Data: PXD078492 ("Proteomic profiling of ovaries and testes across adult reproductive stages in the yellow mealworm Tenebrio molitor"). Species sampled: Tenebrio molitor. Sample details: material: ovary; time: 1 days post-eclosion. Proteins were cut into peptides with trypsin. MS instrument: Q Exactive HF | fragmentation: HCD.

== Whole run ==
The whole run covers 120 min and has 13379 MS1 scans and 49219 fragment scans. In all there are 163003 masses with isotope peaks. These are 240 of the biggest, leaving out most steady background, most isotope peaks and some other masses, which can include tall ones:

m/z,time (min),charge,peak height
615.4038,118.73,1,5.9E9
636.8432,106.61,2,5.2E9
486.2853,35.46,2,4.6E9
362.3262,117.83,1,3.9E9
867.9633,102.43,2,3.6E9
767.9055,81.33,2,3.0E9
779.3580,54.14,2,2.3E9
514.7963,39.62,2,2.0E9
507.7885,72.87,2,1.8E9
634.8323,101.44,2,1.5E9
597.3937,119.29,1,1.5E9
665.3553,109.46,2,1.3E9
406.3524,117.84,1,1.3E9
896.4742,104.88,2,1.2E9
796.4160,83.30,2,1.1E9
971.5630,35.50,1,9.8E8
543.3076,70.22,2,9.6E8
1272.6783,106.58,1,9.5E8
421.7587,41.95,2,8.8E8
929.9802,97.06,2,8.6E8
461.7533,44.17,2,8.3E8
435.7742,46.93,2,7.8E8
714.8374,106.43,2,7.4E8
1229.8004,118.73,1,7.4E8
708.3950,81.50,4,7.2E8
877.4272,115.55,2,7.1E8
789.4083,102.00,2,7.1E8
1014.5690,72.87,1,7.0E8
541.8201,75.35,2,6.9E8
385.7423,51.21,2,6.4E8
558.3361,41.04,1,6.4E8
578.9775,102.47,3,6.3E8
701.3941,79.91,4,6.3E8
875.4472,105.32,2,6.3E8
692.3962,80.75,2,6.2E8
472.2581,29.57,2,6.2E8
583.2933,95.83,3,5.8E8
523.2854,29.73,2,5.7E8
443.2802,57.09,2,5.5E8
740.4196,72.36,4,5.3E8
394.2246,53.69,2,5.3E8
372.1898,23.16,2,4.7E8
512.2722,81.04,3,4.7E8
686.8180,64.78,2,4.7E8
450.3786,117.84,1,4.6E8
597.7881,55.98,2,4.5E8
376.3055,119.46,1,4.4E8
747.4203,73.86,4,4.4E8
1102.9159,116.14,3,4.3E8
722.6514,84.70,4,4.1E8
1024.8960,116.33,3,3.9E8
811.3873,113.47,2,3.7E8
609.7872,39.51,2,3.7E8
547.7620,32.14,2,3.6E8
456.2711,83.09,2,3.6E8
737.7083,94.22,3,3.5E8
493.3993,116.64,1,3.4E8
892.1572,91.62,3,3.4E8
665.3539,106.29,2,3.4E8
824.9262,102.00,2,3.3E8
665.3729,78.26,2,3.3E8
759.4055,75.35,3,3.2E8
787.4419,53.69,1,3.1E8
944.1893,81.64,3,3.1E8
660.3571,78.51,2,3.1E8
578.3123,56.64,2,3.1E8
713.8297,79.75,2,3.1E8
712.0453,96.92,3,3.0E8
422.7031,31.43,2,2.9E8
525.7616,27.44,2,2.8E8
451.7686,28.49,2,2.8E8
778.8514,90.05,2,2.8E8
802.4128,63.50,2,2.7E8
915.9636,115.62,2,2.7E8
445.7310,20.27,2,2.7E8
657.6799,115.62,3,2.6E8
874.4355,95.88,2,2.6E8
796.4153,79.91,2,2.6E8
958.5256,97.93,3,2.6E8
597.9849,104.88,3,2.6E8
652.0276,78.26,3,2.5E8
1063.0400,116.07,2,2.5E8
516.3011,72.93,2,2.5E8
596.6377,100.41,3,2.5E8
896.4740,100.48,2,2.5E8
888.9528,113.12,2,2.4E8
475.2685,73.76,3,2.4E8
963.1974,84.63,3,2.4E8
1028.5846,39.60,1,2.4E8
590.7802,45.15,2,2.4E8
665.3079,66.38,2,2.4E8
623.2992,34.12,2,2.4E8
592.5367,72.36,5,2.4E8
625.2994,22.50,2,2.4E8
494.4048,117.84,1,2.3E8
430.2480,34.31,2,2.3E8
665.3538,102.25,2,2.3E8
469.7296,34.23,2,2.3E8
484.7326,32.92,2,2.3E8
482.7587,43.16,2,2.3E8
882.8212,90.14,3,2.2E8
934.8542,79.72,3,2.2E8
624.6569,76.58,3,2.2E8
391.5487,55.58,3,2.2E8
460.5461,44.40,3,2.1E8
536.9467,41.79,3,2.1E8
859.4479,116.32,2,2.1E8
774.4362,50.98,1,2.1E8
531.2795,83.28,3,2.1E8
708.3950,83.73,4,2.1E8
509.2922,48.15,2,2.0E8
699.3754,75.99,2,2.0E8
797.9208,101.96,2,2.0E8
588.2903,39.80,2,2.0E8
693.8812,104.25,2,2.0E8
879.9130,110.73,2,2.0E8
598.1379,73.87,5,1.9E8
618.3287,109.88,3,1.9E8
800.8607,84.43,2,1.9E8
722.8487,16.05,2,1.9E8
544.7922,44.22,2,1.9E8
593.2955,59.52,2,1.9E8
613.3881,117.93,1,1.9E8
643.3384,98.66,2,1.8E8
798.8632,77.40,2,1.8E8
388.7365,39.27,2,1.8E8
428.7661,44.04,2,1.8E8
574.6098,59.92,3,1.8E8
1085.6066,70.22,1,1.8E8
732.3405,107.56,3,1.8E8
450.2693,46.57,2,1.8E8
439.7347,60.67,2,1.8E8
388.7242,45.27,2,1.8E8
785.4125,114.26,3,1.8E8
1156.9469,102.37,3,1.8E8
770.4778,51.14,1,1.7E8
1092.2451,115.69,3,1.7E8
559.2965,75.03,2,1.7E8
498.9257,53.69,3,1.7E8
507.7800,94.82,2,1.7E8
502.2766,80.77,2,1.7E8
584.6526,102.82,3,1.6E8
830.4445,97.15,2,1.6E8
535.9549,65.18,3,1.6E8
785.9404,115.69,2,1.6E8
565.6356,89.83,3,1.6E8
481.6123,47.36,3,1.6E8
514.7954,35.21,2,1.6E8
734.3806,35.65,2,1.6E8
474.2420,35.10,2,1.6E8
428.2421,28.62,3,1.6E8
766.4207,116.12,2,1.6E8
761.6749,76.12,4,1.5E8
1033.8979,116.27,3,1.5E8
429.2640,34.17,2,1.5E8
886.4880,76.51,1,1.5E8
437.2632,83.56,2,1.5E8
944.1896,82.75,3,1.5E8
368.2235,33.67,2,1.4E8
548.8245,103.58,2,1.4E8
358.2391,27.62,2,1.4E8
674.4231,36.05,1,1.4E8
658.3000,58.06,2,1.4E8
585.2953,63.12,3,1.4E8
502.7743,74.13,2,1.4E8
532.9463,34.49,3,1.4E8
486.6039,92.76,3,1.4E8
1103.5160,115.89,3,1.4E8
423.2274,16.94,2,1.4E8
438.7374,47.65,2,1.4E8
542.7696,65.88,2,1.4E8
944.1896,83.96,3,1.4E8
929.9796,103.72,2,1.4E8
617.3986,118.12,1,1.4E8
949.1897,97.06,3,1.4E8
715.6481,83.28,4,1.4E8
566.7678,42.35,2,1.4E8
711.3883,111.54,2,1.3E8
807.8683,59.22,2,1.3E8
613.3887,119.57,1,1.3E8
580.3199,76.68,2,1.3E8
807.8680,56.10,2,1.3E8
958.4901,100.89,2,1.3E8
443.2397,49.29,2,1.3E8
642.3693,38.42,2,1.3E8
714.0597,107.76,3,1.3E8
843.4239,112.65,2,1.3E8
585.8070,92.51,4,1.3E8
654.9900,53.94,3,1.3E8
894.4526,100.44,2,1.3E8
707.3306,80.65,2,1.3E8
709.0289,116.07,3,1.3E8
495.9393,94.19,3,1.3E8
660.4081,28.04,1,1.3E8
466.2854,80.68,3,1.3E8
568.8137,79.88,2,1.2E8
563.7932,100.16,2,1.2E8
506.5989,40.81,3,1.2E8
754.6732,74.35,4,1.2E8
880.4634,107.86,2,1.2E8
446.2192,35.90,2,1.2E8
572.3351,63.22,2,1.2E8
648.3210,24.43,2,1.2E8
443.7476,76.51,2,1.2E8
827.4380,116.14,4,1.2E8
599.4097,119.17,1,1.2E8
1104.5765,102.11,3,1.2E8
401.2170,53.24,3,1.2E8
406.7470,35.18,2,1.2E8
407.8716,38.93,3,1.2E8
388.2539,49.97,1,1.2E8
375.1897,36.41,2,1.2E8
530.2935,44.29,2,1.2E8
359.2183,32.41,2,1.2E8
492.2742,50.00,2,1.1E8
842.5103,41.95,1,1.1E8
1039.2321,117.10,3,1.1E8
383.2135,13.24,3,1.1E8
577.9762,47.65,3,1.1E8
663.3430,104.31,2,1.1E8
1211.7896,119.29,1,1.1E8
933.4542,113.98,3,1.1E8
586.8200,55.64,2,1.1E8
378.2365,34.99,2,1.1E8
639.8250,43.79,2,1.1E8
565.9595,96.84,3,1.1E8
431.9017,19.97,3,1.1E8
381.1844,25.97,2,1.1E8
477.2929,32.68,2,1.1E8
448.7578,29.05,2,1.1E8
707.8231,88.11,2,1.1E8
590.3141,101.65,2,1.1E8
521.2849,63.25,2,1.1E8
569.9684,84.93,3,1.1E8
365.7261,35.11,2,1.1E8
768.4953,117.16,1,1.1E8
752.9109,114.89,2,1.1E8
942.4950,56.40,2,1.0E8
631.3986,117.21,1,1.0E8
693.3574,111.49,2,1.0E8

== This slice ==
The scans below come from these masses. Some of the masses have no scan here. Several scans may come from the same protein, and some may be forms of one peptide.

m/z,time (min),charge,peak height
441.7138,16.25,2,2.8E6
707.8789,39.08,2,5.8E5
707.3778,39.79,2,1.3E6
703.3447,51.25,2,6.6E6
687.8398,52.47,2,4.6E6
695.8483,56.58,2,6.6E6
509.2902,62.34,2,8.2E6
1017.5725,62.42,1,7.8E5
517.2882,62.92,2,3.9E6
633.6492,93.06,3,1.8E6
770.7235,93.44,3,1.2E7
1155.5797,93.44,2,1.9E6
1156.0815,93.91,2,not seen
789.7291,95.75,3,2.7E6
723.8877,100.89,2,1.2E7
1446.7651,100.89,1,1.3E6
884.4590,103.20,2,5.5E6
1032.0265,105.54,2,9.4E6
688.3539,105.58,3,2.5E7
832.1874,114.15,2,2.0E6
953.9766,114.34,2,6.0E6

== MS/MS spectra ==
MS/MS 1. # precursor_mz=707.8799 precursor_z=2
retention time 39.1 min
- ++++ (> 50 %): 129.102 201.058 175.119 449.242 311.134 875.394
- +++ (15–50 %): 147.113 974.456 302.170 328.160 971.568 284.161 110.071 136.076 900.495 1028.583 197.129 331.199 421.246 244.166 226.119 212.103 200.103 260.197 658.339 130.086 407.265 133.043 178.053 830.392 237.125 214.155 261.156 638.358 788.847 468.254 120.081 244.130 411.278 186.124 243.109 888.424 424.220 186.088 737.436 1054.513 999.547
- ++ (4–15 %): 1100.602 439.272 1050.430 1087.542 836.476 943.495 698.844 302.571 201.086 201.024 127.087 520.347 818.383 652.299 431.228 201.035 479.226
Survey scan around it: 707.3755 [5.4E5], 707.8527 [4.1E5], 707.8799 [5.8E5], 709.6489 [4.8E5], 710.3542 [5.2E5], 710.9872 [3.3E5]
Likeliest peptide: ANGATVYVGIHPSK with an M+1 precursor
Conf.: confident
Other candidates: none close
From: KOW domain-containing protein (GEV33_002669, A0A8J6HTP0)
Ions assigned:
110.071,imm(H)
129.102,y1-H2O
130.086,y1-NH3
136.076,imm(Y)
147.113,y1
186.088,b2
243.109,b3
331.199,y3
468.254,y4
638.358,y6
737.436,y7
900.495,y8
999.547,y9
1100.602,y10

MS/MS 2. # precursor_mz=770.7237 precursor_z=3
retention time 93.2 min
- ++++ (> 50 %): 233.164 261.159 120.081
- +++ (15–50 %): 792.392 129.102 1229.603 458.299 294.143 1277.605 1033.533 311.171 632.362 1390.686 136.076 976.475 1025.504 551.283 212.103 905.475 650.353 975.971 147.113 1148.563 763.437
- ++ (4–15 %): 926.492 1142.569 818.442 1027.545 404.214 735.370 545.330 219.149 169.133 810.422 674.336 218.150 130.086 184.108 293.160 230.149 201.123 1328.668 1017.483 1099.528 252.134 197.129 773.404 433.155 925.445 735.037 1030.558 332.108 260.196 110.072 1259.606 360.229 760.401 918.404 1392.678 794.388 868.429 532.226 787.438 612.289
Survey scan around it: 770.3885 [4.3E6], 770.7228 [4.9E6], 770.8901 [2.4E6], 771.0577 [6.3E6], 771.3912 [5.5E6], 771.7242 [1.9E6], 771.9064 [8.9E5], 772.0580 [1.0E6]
Likeliest peptide: IFVTDDTKIEDGALC(cam)SSPTLK
Conf.: confident
Other candidates: none close
From: Uncharacterized protein (GEV33_008753, A0A8J6HI48)
Ions assigned:
120.081,imm(F)
129.102,y1-H2O
130.086,y1-NH3
147.113,y1
201.123,VT internal
230.149,TK internal
233.164,a2
260.196,y2
261.159,b2
332.108,TDD internal
360.229,b3
433.155,TDDT internal
458.299,y4
545.330,y5
632.362,y6
810.422,y15^2+
905.475,y8
925.445,y17^2+
975.971,y18^2+
976.475,y18^2+ isotope
1017.483,b19-NH3^2+
1025.504,y19^2+
1033.533,y10
1148.563,y11
1259.606,b11-H2O
1390.686,y13
Probable second peptide in the scan: NPVSDTYIVFGEAK/2 at m/z 770.39, with b2 212.103, y2 218.150, b3 311.171, y4 404.214, y5 551.283, y6 650.353, y7 763.437, y8 926.492, y9 1027.545, y10 1142.569, y11 1229.603, y12 1328.668

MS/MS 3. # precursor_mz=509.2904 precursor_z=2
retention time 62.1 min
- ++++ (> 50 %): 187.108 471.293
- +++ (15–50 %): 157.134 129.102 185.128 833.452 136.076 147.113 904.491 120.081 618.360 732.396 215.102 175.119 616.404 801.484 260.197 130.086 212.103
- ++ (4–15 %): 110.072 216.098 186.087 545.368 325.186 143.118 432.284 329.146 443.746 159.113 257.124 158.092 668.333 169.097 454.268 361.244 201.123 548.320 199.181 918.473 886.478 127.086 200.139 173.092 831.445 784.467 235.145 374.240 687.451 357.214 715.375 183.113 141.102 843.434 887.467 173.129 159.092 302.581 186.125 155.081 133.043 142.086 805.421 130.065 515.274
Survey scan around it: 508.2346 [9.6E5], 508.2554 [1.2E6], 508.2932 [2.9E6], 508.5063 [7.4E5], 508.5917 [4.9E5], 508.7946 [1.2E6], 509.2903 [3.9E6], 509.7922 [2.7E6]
Likeliest peptide: IATNFPNLK
Conf.: confident
Other candidates: none close
From: Uncharacterized protein (GEV33_008753, A0A8J6HI48)
Ions assigned:
120.081,imm(F)
129.102,y1-H2O
130.086,y1-NH3
147.113,y1
155.081,AT-H2O internal
157.134,a2
173.092,AT internal
185.128,b2
212.103,PN internal
216.098,TN internal
260.197,y2
325.186,PNL internal
357.214,y3-NH3
374.240,y3
443.746,y8-H2O^2+
454.268,y4-NH3
471.293,y4
618.360,y5
715.375,y6-NH3
833.452,y7
886.478,y8-H2O
887.467,y8-NH3
904.491,y8

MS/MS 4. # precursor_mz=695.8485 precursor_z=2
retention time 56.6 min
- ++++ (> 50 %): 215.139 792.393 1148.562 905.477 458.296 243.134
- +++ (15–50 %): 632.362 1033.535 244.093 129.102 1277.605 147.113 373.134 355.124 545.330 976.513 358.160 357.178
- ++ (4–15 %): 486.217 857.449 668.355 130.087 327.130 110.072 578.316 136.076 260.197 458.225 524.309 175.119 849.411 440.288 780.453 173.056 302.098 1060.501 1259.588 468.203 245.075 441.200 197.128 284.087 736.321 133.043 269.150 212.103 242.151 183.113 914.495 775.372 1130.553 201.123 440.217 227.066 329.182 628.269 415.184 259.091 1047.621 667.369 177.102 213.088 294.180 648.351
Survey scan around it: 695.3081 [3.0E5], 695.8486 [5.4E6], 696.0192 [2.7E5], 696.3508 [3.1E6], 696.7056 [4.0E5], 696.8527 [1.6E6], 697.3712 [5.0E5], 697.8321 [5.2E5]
Compared with scan 2, the neutral mass is about 919.47 Da lighter. Recurring here: that scan's y1, y2, y4, y5, y6, y8, y10 and y11.
Likeliest peptide: IEDGALC(cam)SSPTLK
Conf.: confident
Other candidates: none close
From: Uncharacterized protein (GEV33_008753, A0A8J6HI48)
Ions assigned:
129.102,y1-H2O
130.087,y1-NH3
133.043,imm(C(cam))
147.113,y1
173.056,DG internal
215.139,a2
227.066,ED-H2O internal
242.151,GAL internal
243.134,b2
244.093,DGA internal
245.075,ED internal
260.197,y2
284.087,EDG-H2O internal
302.098,EDG internal
357.178,DGAL internal
358.160,b3
373.134,EDGA internal
415.184,b4
440.288,y4-H2O
458.225,a5
458.296,y4
486.217,b5
545.330,y5
632.362,y6
775.372,y7-NH3
792.393,y7
905.477,y8
976.513,y9
1033.535,y10
1130.553,y11-H2O
1148.562,y11
1259.588,y12-H2O
1277.605,y12

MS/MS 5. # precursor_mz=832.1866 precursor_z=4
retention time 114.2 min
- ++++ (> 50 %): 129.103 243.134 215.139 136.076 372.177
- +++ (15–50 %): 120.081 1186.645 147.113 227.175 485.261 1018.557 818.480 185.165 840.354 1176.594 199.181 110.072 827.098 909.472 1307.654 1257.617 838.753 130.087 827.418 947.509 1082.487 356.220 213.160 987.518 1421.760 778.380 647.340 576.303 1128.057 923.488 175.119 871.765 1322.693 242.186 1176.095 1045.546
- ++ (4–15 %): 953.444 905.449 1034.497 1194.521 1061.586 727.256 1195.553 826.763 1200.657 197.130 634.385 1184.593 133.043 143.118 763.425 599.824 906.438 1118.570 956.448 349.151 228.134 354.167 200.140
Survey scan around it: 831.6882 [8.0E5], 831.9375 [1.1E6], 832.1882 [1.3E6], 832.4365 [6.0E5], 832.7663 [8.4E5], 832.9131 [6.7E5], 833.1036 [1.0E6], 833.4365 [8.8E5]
Likeliest peptide: LEELLLVYDFDKGPHQIDHNALESLSSLK with an M+2 precursor
Conf.: confident
Other candidates: none close
From: Uncharacterized protein (GEV33_008753, A0A8J6HI48)
Ions assigned:
110.072,imm(H)
120.081,imm(F)
129.103,y1-H2O
130.087,y1-NH3
136.076,imm(Y)
147.113,y1
185.165,LV-CO internal
199.181,LL-CO internal
213.160,LV internal
215.139,a2
227.175,LL internal
242.186,y2-H2O
243.134,b2
354.167,b3-H2O
356.220,ELL internal
372.177,b3
485.261,b4
599.824,y11^2+
634.385,y6
763.425,y7
827.418,parent-NH3^4+
838.753,y22^3+
871.765,y23^3+
909.472,y24^3+
923.488,y17^2+
987.518,y18^2+
1061.586,y10
1118.570,y20^2+
1176.095,y21^2+
1176.594,y21^2+ isotope
1257.617,y22^2+

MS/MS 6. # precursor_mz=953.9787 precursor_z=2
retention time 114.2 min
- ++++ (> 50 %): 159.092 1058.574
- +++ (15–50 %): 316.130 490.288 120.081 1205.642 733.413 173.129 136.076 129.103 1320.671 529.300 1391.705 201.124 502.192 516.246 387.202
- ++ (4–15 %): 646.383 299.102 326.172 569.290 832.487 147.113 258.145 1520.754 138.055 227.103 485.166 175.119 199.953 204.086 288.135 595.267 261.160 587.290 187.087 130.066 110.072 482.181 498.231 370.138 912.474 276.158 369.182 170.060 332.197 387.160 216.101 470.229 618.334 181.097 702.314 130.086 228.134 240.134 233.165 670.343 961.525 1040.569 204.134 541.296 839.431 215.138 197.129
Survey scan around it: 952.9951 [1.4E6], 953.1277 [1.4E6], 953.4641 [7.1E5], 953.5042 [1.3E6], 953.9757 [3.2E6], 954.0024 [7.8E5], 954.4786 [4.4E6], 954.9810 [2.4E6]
Likeliest peptide: SLWEADFPEVSGVTLEK
Conf.: confident
Other candidates: none close
From: Uncharacterized protein (GEV33_008753, A0A8J6HI48)
Ions assigned:
120.081,imm(F)
129.103,y1-H2O
130.086,y1-NH3
147.113,y1
159.092,imm(W)
173.129,a2
197.129,TL-H2O internal
201.124,b2
215.138,TL internal
227.103,PE internal
258.145,y2-H2O
276.158,y2
288.135,WE-CO internal
316.130,WE internal
326.172,PEV internal
387.202,b3
470.229,PEVSG internal
490.288,y4
498.231,b4-H2O
502.192,WEAD internal
516.246,b4
569.290,PEVSGV internal
587.290,b5
646.383,y6
702.314,b6
733.413,y7
832.487,y8
961.525,y9
1040.569,y10-H2O
1058.574,y10
1205.642,y11
1320.671,y12
1391.705,y13
1520.754,y14

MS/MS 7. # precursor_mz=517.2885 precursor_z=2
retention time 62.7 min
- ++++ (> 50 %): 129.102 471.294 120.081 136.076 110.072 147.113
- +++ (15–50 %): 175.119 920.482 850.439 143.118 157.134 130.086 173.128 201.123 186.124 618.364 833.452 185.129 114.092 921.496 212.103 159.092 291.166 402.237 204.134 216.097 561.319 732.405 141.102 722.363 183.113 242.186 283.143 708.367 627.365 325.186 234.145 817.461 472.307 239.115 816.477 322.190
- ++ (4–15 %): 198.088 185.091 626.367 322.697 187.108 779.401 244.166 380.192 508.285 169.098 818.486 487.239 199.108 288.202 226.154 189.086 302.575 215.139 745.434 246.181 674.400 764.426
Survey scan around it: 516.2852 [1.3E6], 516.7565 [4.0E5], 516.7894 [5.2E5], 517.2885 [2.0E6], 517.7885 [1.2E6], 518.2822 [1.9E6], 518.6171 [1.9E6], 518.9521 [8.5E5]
Likeliest peptide: ISTNFPNLK
Conf.: confident
Other candidates: none close
From: a variant or close relative of Uncharacterized protein (GEV33_008753, A0A8J6HI48)
Ions assigned:
120.081,imm(F)
129.102,y1-H2O
130.086,y1-NH3
147.113,y1
173.128,a2
183.113,b2-H2O
201.123,b2
242.186,y2-H2O
325.186,PNL internal
471.294,y4
508.285,parent-H2O^2+
618.364,y5
732.405,y6
833.452,y7
920.482,y8

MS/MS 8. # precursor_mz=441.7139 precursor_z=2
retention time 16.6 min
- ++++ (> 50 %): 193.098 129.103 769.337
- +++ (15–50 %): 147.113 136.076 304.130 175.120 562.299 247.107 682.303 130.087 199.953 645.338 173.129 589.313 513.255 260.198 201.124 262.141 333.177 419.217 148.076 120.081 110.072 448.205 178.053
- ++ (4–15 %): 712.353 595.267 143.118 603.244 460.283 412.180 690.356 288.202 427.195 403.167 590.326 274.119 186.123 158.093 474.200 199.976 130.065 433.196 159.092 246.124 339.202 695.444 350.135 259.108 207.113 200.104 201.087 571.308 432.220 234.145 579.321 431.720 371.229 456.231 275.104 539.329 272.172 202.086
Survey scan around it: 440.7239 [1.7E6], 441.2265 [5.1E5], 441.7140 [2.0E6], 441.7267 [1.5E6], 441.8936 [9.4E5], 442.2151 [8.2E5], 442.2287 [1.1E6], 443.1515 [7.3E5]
Likeliest peptide: ISSFDADK
Conf.: confident
Other candidates: none close
From: Uncharacterized protein (GEV33_008753, A0A8J6HI48)
Ions assigned:
120.081,imm(F)
129.103,y1-H2O
130.087,y1-NH3
147.113,y1
173.129,a2
201.124,b2
262.141,y2
333.177,y3
350.135,SFD internal
433.196,parent-NH3^2+
448.205,y4
595.267,y5
682.303,y6
769.337,y7

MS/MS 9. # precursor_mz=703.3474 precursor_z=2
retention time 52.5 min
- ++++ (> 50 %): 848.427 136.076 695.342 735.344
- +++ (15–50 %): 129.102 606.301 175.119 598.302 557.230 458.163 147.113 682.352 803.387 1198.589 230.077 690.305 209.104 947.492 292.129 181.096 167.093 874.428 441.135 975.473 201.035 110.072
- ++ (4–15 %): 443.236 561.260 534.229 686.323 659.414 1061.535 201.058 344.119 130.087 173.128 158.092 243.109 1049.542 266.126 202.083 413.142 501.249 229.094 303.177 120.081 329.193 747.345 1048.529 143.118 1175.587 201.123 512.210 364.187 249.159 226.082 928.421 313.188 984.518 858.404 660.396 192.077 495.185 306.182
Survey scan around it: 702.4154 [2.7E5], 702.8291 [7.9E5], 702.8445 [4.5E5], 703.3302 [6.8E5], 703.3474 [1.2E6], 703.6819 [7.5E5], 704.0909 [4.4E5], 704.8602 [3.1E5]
Likeliest peptide: SLYIESNPPPC(cam)K with an M+1 precursor
Conf.: probable
Other candidates: none close
From: Uncharacterized protein (GEV33_008753, A0A8J6HI48)
Ions assigned:
129.102,y1-H2O
130.087,y1-NH3
136.076,imm(Y)
147.113,y1
173.128,a2
201.123,b2
364.187,b3
501.249,y4
598.302,y5
928.421,y8

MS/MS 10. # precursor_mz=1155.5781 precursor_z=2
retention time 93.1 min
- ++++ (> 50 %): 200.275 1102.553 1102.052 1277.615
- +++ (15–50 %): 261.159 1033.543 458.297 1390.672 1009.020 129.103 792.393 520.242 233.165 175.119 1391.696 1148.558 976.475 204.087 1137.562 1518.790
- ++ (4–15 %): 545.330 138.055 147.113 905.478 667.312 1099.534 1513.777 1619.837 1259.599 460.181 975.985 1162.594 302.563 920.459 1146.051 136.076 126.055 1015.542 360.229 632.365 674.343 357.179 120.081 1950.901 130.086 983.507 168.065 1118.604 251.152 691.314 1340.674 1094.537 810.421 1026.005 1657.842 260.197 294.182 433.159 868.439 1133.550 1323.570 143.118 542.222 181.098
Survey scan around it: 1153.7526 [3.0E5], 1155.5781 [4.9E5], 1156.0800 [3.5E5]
The same neutral mass as scan 2, at another charge and at about the same time. Recurring here: that scan's y4, y5, y6, y8, y11, y13, y15^2+ and y18^2+.
Likeliest peptide: IFVTDDTKIEDGALC(cam)SSPTLK
Conf.: confident
Other candidates: none close
From: Uncharacterized protein (GEV33_008753, A0A8J6HI48)
Ions assigned:
120.081,imm(F)
129.103,y1-H2O
130.086,y1-NH3
147.113,y1
233.165,a2
260.197,y2
261.159,b2
357.179,DGAL internal
360.229,b3
433.159,TDDT internal
458.297,y4
545.330,y5
632.365,y6
792.393,b7
810.421,y15^2+
905.478,y8
920.459,b8
975.985,y18^2+
1015.542,b9-H2O
1026.005,b19^2+
1033.543,b9
1148.558,y11
1162.594,b10
1259.599,b11-H2O
1277.615,b11
1390.672,y13
1518.790,b14
1619.837,y15
1950.901,y18

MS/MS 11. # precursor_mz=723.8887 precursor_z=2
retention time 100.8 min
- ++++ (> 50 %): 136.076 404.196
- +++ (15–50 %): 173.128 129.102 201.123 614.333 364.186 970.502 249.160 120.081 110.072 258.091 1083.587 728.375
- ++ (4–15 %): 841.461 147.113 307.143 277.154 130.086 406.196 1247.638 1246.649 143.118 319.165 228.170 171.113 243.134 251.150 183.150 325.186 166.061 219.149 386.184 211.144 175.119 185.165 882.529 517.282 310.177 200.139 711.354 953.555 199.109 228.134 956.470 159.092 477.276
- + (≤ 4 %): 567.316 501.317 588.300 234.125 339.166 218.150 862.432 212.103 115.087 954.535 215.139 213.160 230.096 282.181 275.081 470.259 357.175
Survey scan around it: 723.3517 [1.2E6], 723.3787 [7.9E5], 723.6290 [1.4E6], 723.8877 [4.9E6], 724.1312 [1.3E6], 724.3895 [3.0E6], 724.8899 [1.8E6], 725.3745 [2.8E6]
Likeliest peptide: SLYIELNPLPC(cam)K
Conf.: confident
Other candidates: none close
From: Uncharacterized protein (GEV33_008753, A0A8J6HI48)
Ions assigned:
129.102,y1-H2O
130.086,y1-NH3
136.076,imm(Y)
147.113,y1
173.128,a2
183.150,PL-CO internal
200.139,LN-CO internal
201.123,b2
211.144,PL internal
212.103,NP internal
215.139,IE-CO internal
228.134,LN internal
230.096,PC(cam)-CO internal
243.134,IE internal
249.160,LY-CO internal
258.091,PC(cam) internal
277.154,LY internal
307.143,y2
325.186,LNP internal
339.166,ELN-H2O internal
357.175,ELN internal
364.186,b3
386.184,y3-H2O
404.196,y3
406.196,YIE internal
470.259,IELN internal
477.276,b4
517.282,y4
588.300,b5-H2O
614.333,y5
711.354,y6-NH3
728.375,y6
841.461,y7
970.502,y8
1083.587,y9
1246.649,y10

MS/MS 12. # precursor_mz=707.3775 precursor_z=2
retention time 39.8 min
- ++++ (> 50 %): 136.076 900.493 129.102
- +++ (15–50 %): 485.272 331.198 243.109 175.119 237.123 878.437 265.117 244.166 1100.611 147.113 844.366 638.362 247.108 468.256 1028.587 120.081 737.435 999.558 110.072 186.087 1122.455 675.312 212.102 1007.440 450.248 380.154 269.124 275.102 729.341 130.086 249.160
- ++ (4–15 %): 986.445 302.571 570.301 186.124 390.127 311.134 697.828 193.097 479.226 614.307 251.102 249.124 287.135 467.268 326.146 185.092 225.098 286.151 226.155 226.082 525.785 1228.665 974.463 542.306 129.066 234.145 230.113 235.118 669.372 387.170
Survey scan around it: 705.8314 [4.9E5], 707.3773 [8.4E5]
Likeliest peptide: ANGATVYVGIHPSK
Conf.: confident
Other candidates: none close
From: KOW domain-containing protein (GEV33_002669, A0A8J6HTP0)
Ions assigned:
110.072,imm(H)
129.102,y1-H2O
130.086,y1-NH3
136.076,imm(Y)
147.113,y1
186.087,b2
212.102,GAT-H2O internal
225.098,b3-H2O
226.082,b3-NH3
230.113,GAT internal
234.145,y2
243.109,b3
331.198,y3
450.248,y4-H2O
468.256,y4
638.362,y6
737.435,y7
900.493,y8
999.558,y9
1100.611,y10
1228.665,y12

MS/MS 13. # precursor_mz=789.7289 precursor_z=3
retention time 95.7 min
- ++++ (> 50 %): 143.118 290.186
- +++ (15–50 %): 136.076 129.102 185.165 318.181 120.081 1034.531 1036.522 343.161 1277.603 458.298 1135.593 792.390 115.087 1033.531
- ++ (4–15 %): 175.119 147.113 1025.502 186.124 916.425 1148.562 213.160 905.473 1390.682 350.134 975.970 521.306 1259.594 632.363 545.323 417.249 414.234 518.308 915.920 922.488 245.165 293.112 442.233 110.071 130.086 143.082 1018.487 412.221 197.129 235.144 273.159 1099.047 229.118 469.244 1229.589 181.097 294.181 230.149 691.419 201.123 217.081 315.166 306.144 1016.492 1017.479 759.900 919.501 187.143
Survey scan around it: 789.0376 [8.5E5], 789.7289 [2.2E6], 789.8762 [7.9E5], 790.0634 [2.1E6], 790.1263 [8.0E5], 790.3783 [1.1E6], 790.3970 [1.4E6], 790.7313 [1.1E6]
Compared with scan 2, the neutral mass is about 57.02 Da heavier. The peaks in common include that scan's y5, y6, y8, y10, y11, y13, y18^2+ and y19^2+. Moved by the same mass: scan 2's b2 to 318.181, b3 to 417.249.
Likeliest peptide: (cam)-IFVTDDTKIEDGALC(cam)SSPTLK
Conf.: probable
Other candidates: none close
From: Uncharacterized protein (GEV33_008753, A0A8J6HI48)
Ions assigned:
120.081,imm(F)
129.102,y1-H2O
130.086,y1-NH3
143.118,a1
147.113,y1
201.123,VT internal
217.081,TD internal
230.149,TK internal
290.186,a2
318.181,b2
417.249,b3
458.298,y4
545.323,y5
632.363,y6
759.900,y14^2+
792.390,y7
905.473,y8
975.970,y18^2+
1025.502,y19^2+
1033.531,y10
1034.531,y10 isotope
1099.047,y20^2+
1148.562,y11
1259.594,y12-H2O
1277.603,y12
1390.682,y13

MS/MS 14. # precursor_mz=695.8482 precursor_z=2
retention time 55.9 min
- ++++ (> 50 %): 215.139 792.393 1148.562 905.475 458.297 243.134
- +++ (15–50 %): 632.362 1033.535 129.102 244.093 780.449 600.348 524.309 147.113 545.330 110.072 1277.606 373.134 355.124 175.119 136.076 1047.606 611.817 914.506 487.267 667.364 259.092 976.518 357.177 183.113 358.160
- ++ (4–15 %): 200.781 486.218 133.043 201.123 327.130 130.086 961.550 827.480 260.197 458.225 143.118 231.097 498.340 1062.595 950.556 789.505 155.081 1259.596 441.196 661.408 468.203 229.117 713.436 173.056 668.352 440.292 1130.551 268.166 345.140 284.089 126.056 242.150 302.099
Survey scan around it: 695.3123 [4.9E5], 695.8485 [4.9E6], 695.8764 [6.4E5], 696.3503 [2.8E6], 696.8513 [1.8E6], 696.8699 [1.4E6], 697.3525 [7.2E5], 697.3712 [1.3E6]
The same precursor as scan 4. Shared peaks include that scan's y5, y6, y7, y8, y9, y10, y11 and y12.
Likeliest peptide: IEDGALC(cam)SSPTLK
Conf.: confident
Other candidates: none close
From: Uncharacterized protein (GEV33_008753, A0A8J6HI48)
Ions assigned:
129.102,y1-H2O
130.086,y1-NH3
133.043,imm(C(cam))
147.113,y1
173.056,DG internal
215.139,a2
242.150,GAL internal
243.134,b2
244.093,DGA internal
260.197,y2
284.089,EDG-H2O internal
302.099,EDG internal
357.177,DGAL internal
358.160,b3
373.134,EDGA internal
458.225,a5
458.297,y4
486.218,b5
545.330,y5
632.362,y6
792.393,y7
905.475,y8
976.518,y9
1033.535,y10
1130.551,y11-H2O
1148.562,y11
1259.596,y12-H2O
1277.606,y12

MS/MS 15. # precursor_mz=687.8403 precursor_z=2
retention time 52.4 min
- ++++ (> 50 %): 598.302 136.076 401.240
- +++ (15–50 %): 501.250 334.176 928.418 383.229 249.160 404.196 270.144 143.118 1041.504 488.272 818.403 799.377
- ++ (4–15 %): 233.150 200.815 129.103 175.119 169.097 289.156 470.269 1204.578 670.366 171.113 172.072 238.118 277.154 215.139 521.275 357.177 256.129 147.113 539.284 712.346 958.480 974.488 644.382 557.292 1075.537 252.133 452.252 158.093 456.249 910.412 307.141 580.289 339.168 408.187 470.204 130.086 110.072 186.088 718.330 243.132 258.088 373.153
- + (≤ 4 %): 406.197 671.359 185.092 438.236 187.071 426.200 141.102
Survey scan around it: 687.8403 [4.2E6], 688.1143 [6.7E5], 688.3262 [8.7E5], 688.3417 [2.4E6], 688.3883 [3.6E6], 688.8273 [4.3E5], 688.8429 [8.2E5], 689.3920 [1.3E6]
Likeliest peptide: GLYIESNPPPC(cam)K
Conf.: confident
Other candidates: none close
From: a variant or close relative of Uncharacterized protein (GEV33_008753, A0A8J6HI48)
Ions assigned:
129.103,y1-H2O
130.086,y1-NH3
136.076,imm(Y)
143.118,a2
147.113,y1
171.113,b2
215.139,IE-CO internal
243.132,IE internal
249.160,LY-CO internal
277.154,LY internal
307.141,y2
334.176,b3
404.196,y3
406.197,YIE internal
501.250,y4
598.302,y5
712.346,y6
799.377,y7
910.412,y8-H2O
928.418,y8
1041.504,y9
1204.578,y10

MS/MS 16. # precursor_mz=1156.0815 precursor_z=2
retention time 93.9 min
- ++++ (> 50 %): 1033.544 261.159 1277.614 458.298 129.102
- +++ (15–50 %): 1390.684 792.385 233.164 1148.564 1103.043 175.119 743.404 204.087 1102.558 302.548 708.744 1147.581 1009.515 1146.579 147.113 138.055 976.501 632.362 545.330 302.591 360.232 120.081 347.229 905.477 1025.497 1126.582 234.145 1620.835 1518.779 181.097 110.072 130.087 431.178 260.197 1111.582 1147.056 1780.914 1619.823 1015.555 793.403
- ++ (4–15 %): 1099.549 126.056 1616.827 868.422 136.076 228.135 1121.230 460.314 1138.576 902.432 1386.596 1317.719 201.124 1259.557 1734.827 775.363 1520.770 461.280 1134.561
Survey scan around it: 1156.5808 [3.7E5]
Likeliest peptide: IFVTDDTKIEDGALC(cam)SSPTLK with an M+1 precursor
Conf.: confident
Other candidates: none close
From: Uncharacterized protein (GEV33_008753, A0A8J6HI48)
Ions assigned:
120.081,imm(F)
129.102,y1-H2O
130.087,y1-NH3
147.113,y1
201.124,VT internal
233.164,a2
260.197,y2
261.159,b2
360.232,b3
431.178,VTDD internal
458.298,y4
461.280,b4
545.330,y5
632.362,y6
775.363,y7-NH3
792.385,b7
905.477,y8
976.501,y9
1015.555,b9-H2O
1025.497,y19^2+
1033.544,b9
1146.579,parent-H2O^2+
1147.056,parent-NH3^2+
1148.564,y11
1277.614,b11
1390.684,y13
1518.779,b14
1619.823,y15
1620.835,y15 isotope
1734.827,y16

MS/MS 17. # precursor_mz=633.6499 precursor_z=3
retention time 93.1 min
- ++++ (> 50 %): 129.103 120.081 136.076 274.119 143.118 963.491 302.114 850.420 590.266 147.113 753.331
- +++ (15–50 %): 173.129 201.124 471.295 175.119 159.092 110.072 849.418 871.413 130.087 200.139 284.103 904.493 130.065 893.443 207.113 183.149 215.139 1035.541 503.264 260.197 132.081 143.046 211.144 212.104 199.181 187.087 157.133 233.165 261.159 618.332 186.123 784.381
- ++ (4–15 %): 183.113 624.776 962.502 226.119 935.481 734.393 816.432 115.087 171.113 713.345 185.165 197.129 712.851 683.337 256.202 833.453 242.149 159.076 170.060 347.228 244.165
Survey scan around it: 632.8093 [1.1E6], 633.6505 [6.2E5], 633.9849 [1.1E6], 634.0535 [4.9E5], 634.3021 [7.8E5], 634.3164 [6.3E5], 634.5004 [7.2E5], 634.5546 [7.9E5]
Likeliest peptide: ISSFDADKMATNFPNLK
Conf.: confident
Other candidates: none close
From: a variant or close relative of Uncharacterized protein (GEV33_008753, A0A8J6HI48)
Ions assigned:
120.081,imm(F)
129.103,y1-H2O
130.087,y1-NH3
147.113,y1
173.129,a2
183.113,b2-H2O
201.124,b2
260.197,y2
471.295,y4
816.432,y7-NH3
833.453,y7
904.493,y8
1035.541,y9

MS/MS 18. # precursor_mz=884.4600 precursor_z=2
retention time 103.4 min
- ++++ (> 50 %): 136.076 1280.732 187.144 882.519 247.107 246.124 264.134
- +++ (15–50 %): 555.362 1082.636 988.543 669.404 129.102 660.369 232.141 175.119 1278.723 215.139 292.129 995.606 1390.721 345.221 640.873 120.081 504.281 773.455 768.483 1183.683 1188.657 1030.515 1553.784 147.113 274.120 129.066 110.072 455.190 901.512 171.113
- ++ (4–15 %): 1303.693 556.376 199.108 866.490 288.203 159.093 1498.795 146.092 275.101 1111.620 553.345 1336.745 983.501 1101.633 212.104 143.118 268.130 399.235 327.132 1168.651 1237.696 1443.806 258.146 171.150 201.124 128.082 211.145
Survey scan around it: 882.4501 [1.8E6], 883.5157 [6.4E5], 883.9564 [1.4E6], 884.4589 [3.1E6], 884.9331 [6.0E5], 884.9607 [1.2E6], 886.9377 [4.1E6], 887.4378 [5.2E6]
Likeliest peptide: TIYSDSLSQLGVSELR
Conf.: confident
Other candidates: none close
From: Uncharacterized protein (GEV33_008753, A0A8J6HI48)
Ions assigned:
136.076,imm(Y)
175.119,y1
187.144,a2
215.139,b2
288.203,y2
399.235,y3-H2O
504.281,y4
660.369,y6
773.455,y7
901.512,y8
988.543,y9
1101.633,y10
1188.657,y11
1303.693,y12
1390.721,y13
1553.784,y14

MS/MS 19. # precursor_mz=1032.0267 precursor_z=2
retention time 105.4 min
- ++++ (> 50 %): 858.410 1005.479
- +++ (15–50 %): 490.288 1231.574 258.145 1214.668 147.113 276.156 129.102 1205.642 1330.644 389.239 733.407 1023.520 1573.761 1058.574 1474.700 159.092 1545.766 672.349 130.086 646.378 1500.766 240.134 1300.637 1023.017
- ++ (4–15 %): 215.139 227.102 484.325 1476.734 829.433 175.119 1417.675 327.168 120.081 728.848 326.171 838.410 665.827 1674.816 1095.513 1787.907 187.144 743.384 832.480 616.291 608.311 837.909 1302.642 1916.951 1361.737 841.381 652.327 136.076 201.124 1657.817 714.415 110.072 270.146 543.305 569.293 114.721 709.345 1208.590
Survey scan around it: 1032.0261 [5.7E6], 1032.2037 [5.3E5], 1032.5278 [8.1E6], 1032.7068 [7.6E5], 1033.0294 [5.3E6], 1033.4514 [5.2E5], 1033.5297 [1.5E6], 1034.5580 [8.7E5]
Against scan 6, this peptide measures about 156.10 Da heavier. Recurring here: scan 6's y1, y2, y4, y6, y7, y8, y10 and y11. Shifted by that mass: that scan's b3 to 543.305 (b4 here), b4 to 672.349 (b5 here), b5 to 743.384 (b6 here), b6 to 858.410 (b7 here).
Likeliest peptide: RSLWEADFPEVSGVTLEK
Conf.: confident
Other candidates: none close
From: Uncharacterized protein (GEV33_008753, A0A8J6HI48)
Ions assigned:
120.081,imm(F)
129.102,y1-H2O
130.086,y1-NH3
147.113,y1
159.092,imm(W)
187.144,TL-CO internal
201.124,SL internal
215.139,TL internal
227.102,PE internal
258.145,y2-H2O
276.156,y2
326.171,PEV internal
389.239,y3
490.288,y4
543.305,b4
569.293,PEVSGV internal
616.291,b10^2+
646.378,y6
652.327,y12-NH3^2+
665.827,b11^2+
672.349,b5
709.345,b12^2+
728.848,b13-H2O^2+
733.407,y7
743.384,b6
832.480,y8
837.909,b15^2+
838.410,b15^2+ isotope
841.381,b7-NH3
858.410,b7
1005.479,b8
1023.017,parent-H2O^2+
1023.520,parent-NH3^2+
1058.574,y10
1205.642,y11
1231.574,b10
1302.642,a11
1330.644,b11
1417.675,b12
1474.700,b13
1545.766,a14
1573.761,b14
1674.816,b15
1787.907,b16
1916.951,b17

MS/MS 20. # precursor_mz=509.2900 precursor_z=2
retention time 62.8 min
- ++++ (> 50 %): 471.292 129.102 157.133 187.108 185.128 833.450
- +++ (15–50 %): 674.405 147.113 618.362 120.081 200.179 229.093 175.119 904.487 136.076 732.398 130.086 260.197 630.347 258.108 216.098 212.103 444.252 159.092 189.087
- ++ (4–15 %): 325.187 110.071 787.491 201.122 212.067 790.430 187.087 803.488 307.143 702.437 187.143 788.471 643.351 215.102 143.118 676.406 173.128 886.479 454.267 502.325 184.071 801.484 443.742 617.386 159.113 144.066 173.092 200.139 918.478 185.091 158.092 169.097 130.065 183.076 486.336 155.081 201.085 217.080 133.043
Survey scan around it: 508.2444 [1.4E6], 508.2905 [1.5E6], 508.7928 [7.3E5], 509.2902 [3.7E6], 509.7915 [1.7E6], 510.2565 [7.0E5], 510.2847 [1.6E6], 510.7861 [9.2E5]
The same precursor as scan 3. The peaks in common include scan 3's b2, y1, y2, y4, y5, y7 and y8.
Likeliest peptide: IATNFPNLK
Conf.: confident
Other candidates: none close
From: Uncharacterized protein (GEV33_008753, A0A8J6HI48)
Ions assigned:
120.081,imm(F)
129.102,y1-H2O
130.086,y1-NH3
147.113,y1
157.133,a2
185.128,b2
260.197,y2
325.187,PNL internal
443.742,y8-H2O^2+
454.267,y4-NH3
471.292,y4
618.362,y5
732.398,y6
833.450,y7
886.479,y8-H2O
904.487,y8

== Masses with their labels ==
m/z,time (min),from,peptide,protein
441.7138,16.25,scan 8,ISSFDADK,Uncharacterized protein (A0A8J6HI48)
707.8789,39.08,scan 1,ANGATVYVGIHPSK with an M+1 precursor,KOW domain-containing protein (A0A8J6HTP0)
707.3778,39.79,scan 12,ANGATVYVGIHPSK,KOW domain-containing protein (A0A8J6HTP0)
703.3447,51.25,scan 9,SLYIESNPPPC(cam)K with an M+1 precursor,Uncharacterized protein (A0A8J6HI48)
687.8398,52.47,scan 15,GLYIESNPPPC(cam)K,a variant or close relative of Uncharacterized protein (A0A8J6HI48)
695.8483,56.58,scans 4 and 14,IEDGALC(cam)SSPTLK,Uncharacterized protein (A0A8J6HI48)
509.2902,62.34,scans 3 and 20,IATNFPNLK,Uncharacterized protein (A0A8J6HI48)
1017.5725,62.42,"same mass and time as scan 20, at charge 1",IATNFPNLK,Uncharacterized protein (A0A8J6HI48)
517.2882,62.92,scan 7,ISTNFPNLK,a variant or close relative of Uncharacterized protein (A0A8J6HI48)
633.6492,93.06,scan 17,ISSFDADKMATNFPNLK,a variant or close relative of Uncharacterized protein (A0A8J6HI48)
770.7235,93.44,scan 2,IFVTDDTKIEDGALC(cam)SSPTLK,Uncharacterized protein (A0A8J6HI48)
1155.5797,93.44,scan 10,IFVTDDTKIEDGALC(cam)SSPTLK,Uncharacterized protein (A0A8J6HI48)
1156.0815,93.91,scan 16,IFVTDDTKIEDGALC(cam)SSPTLK with an M+1 precursor,Uncharacterized protein (A0A8J6HI48)
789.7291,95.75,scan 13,(cam)-IFVTDDTKIEDGALC(cam)SSPTLK,Uncharacterized protein (A0A8J6HI48)
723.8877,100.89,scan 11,SLYIELNPLPC(cam)K,Uncharacterized protein (A0A8J6HI48)
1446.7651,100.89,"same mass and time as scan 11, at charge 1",SLYIELNPLPC(cam)K,Uncharacterized protein (A0A8J6HI48)
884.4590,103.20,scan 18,TIYSDSLSQLGVSELR,Uncharacterized protein (A0A8J6HI48)
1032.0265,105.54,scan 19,RSLWEADFPEVSGVTLEK,Uncharacterized protein (A0A8J6HI48)
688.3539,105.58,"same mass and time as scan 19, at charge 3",RSLWEADFPEVSGVTLEK,Uncharacterized protein (A0A8J6HI48)
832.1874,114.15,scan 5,LEELLLVYDFDKGPHQIDHNALESLSSLK with an M+2 precursor,Uncharacterized protein (A0A8J6HI48)
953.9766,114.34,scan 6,SLWEADFPEVSGVTLEK,Uncharacterized protein (A0A8J6HI48)

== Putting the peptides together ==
- Scans 2, 3, 4, 5, 6, 7, 8, 9, 10, 11, 13, 14, 15, 16, 17, 18, 19 and 20: 13 peptides of Uncharacterized protein (GEV33_008753, A0A8J6HI48) or of its close relatives.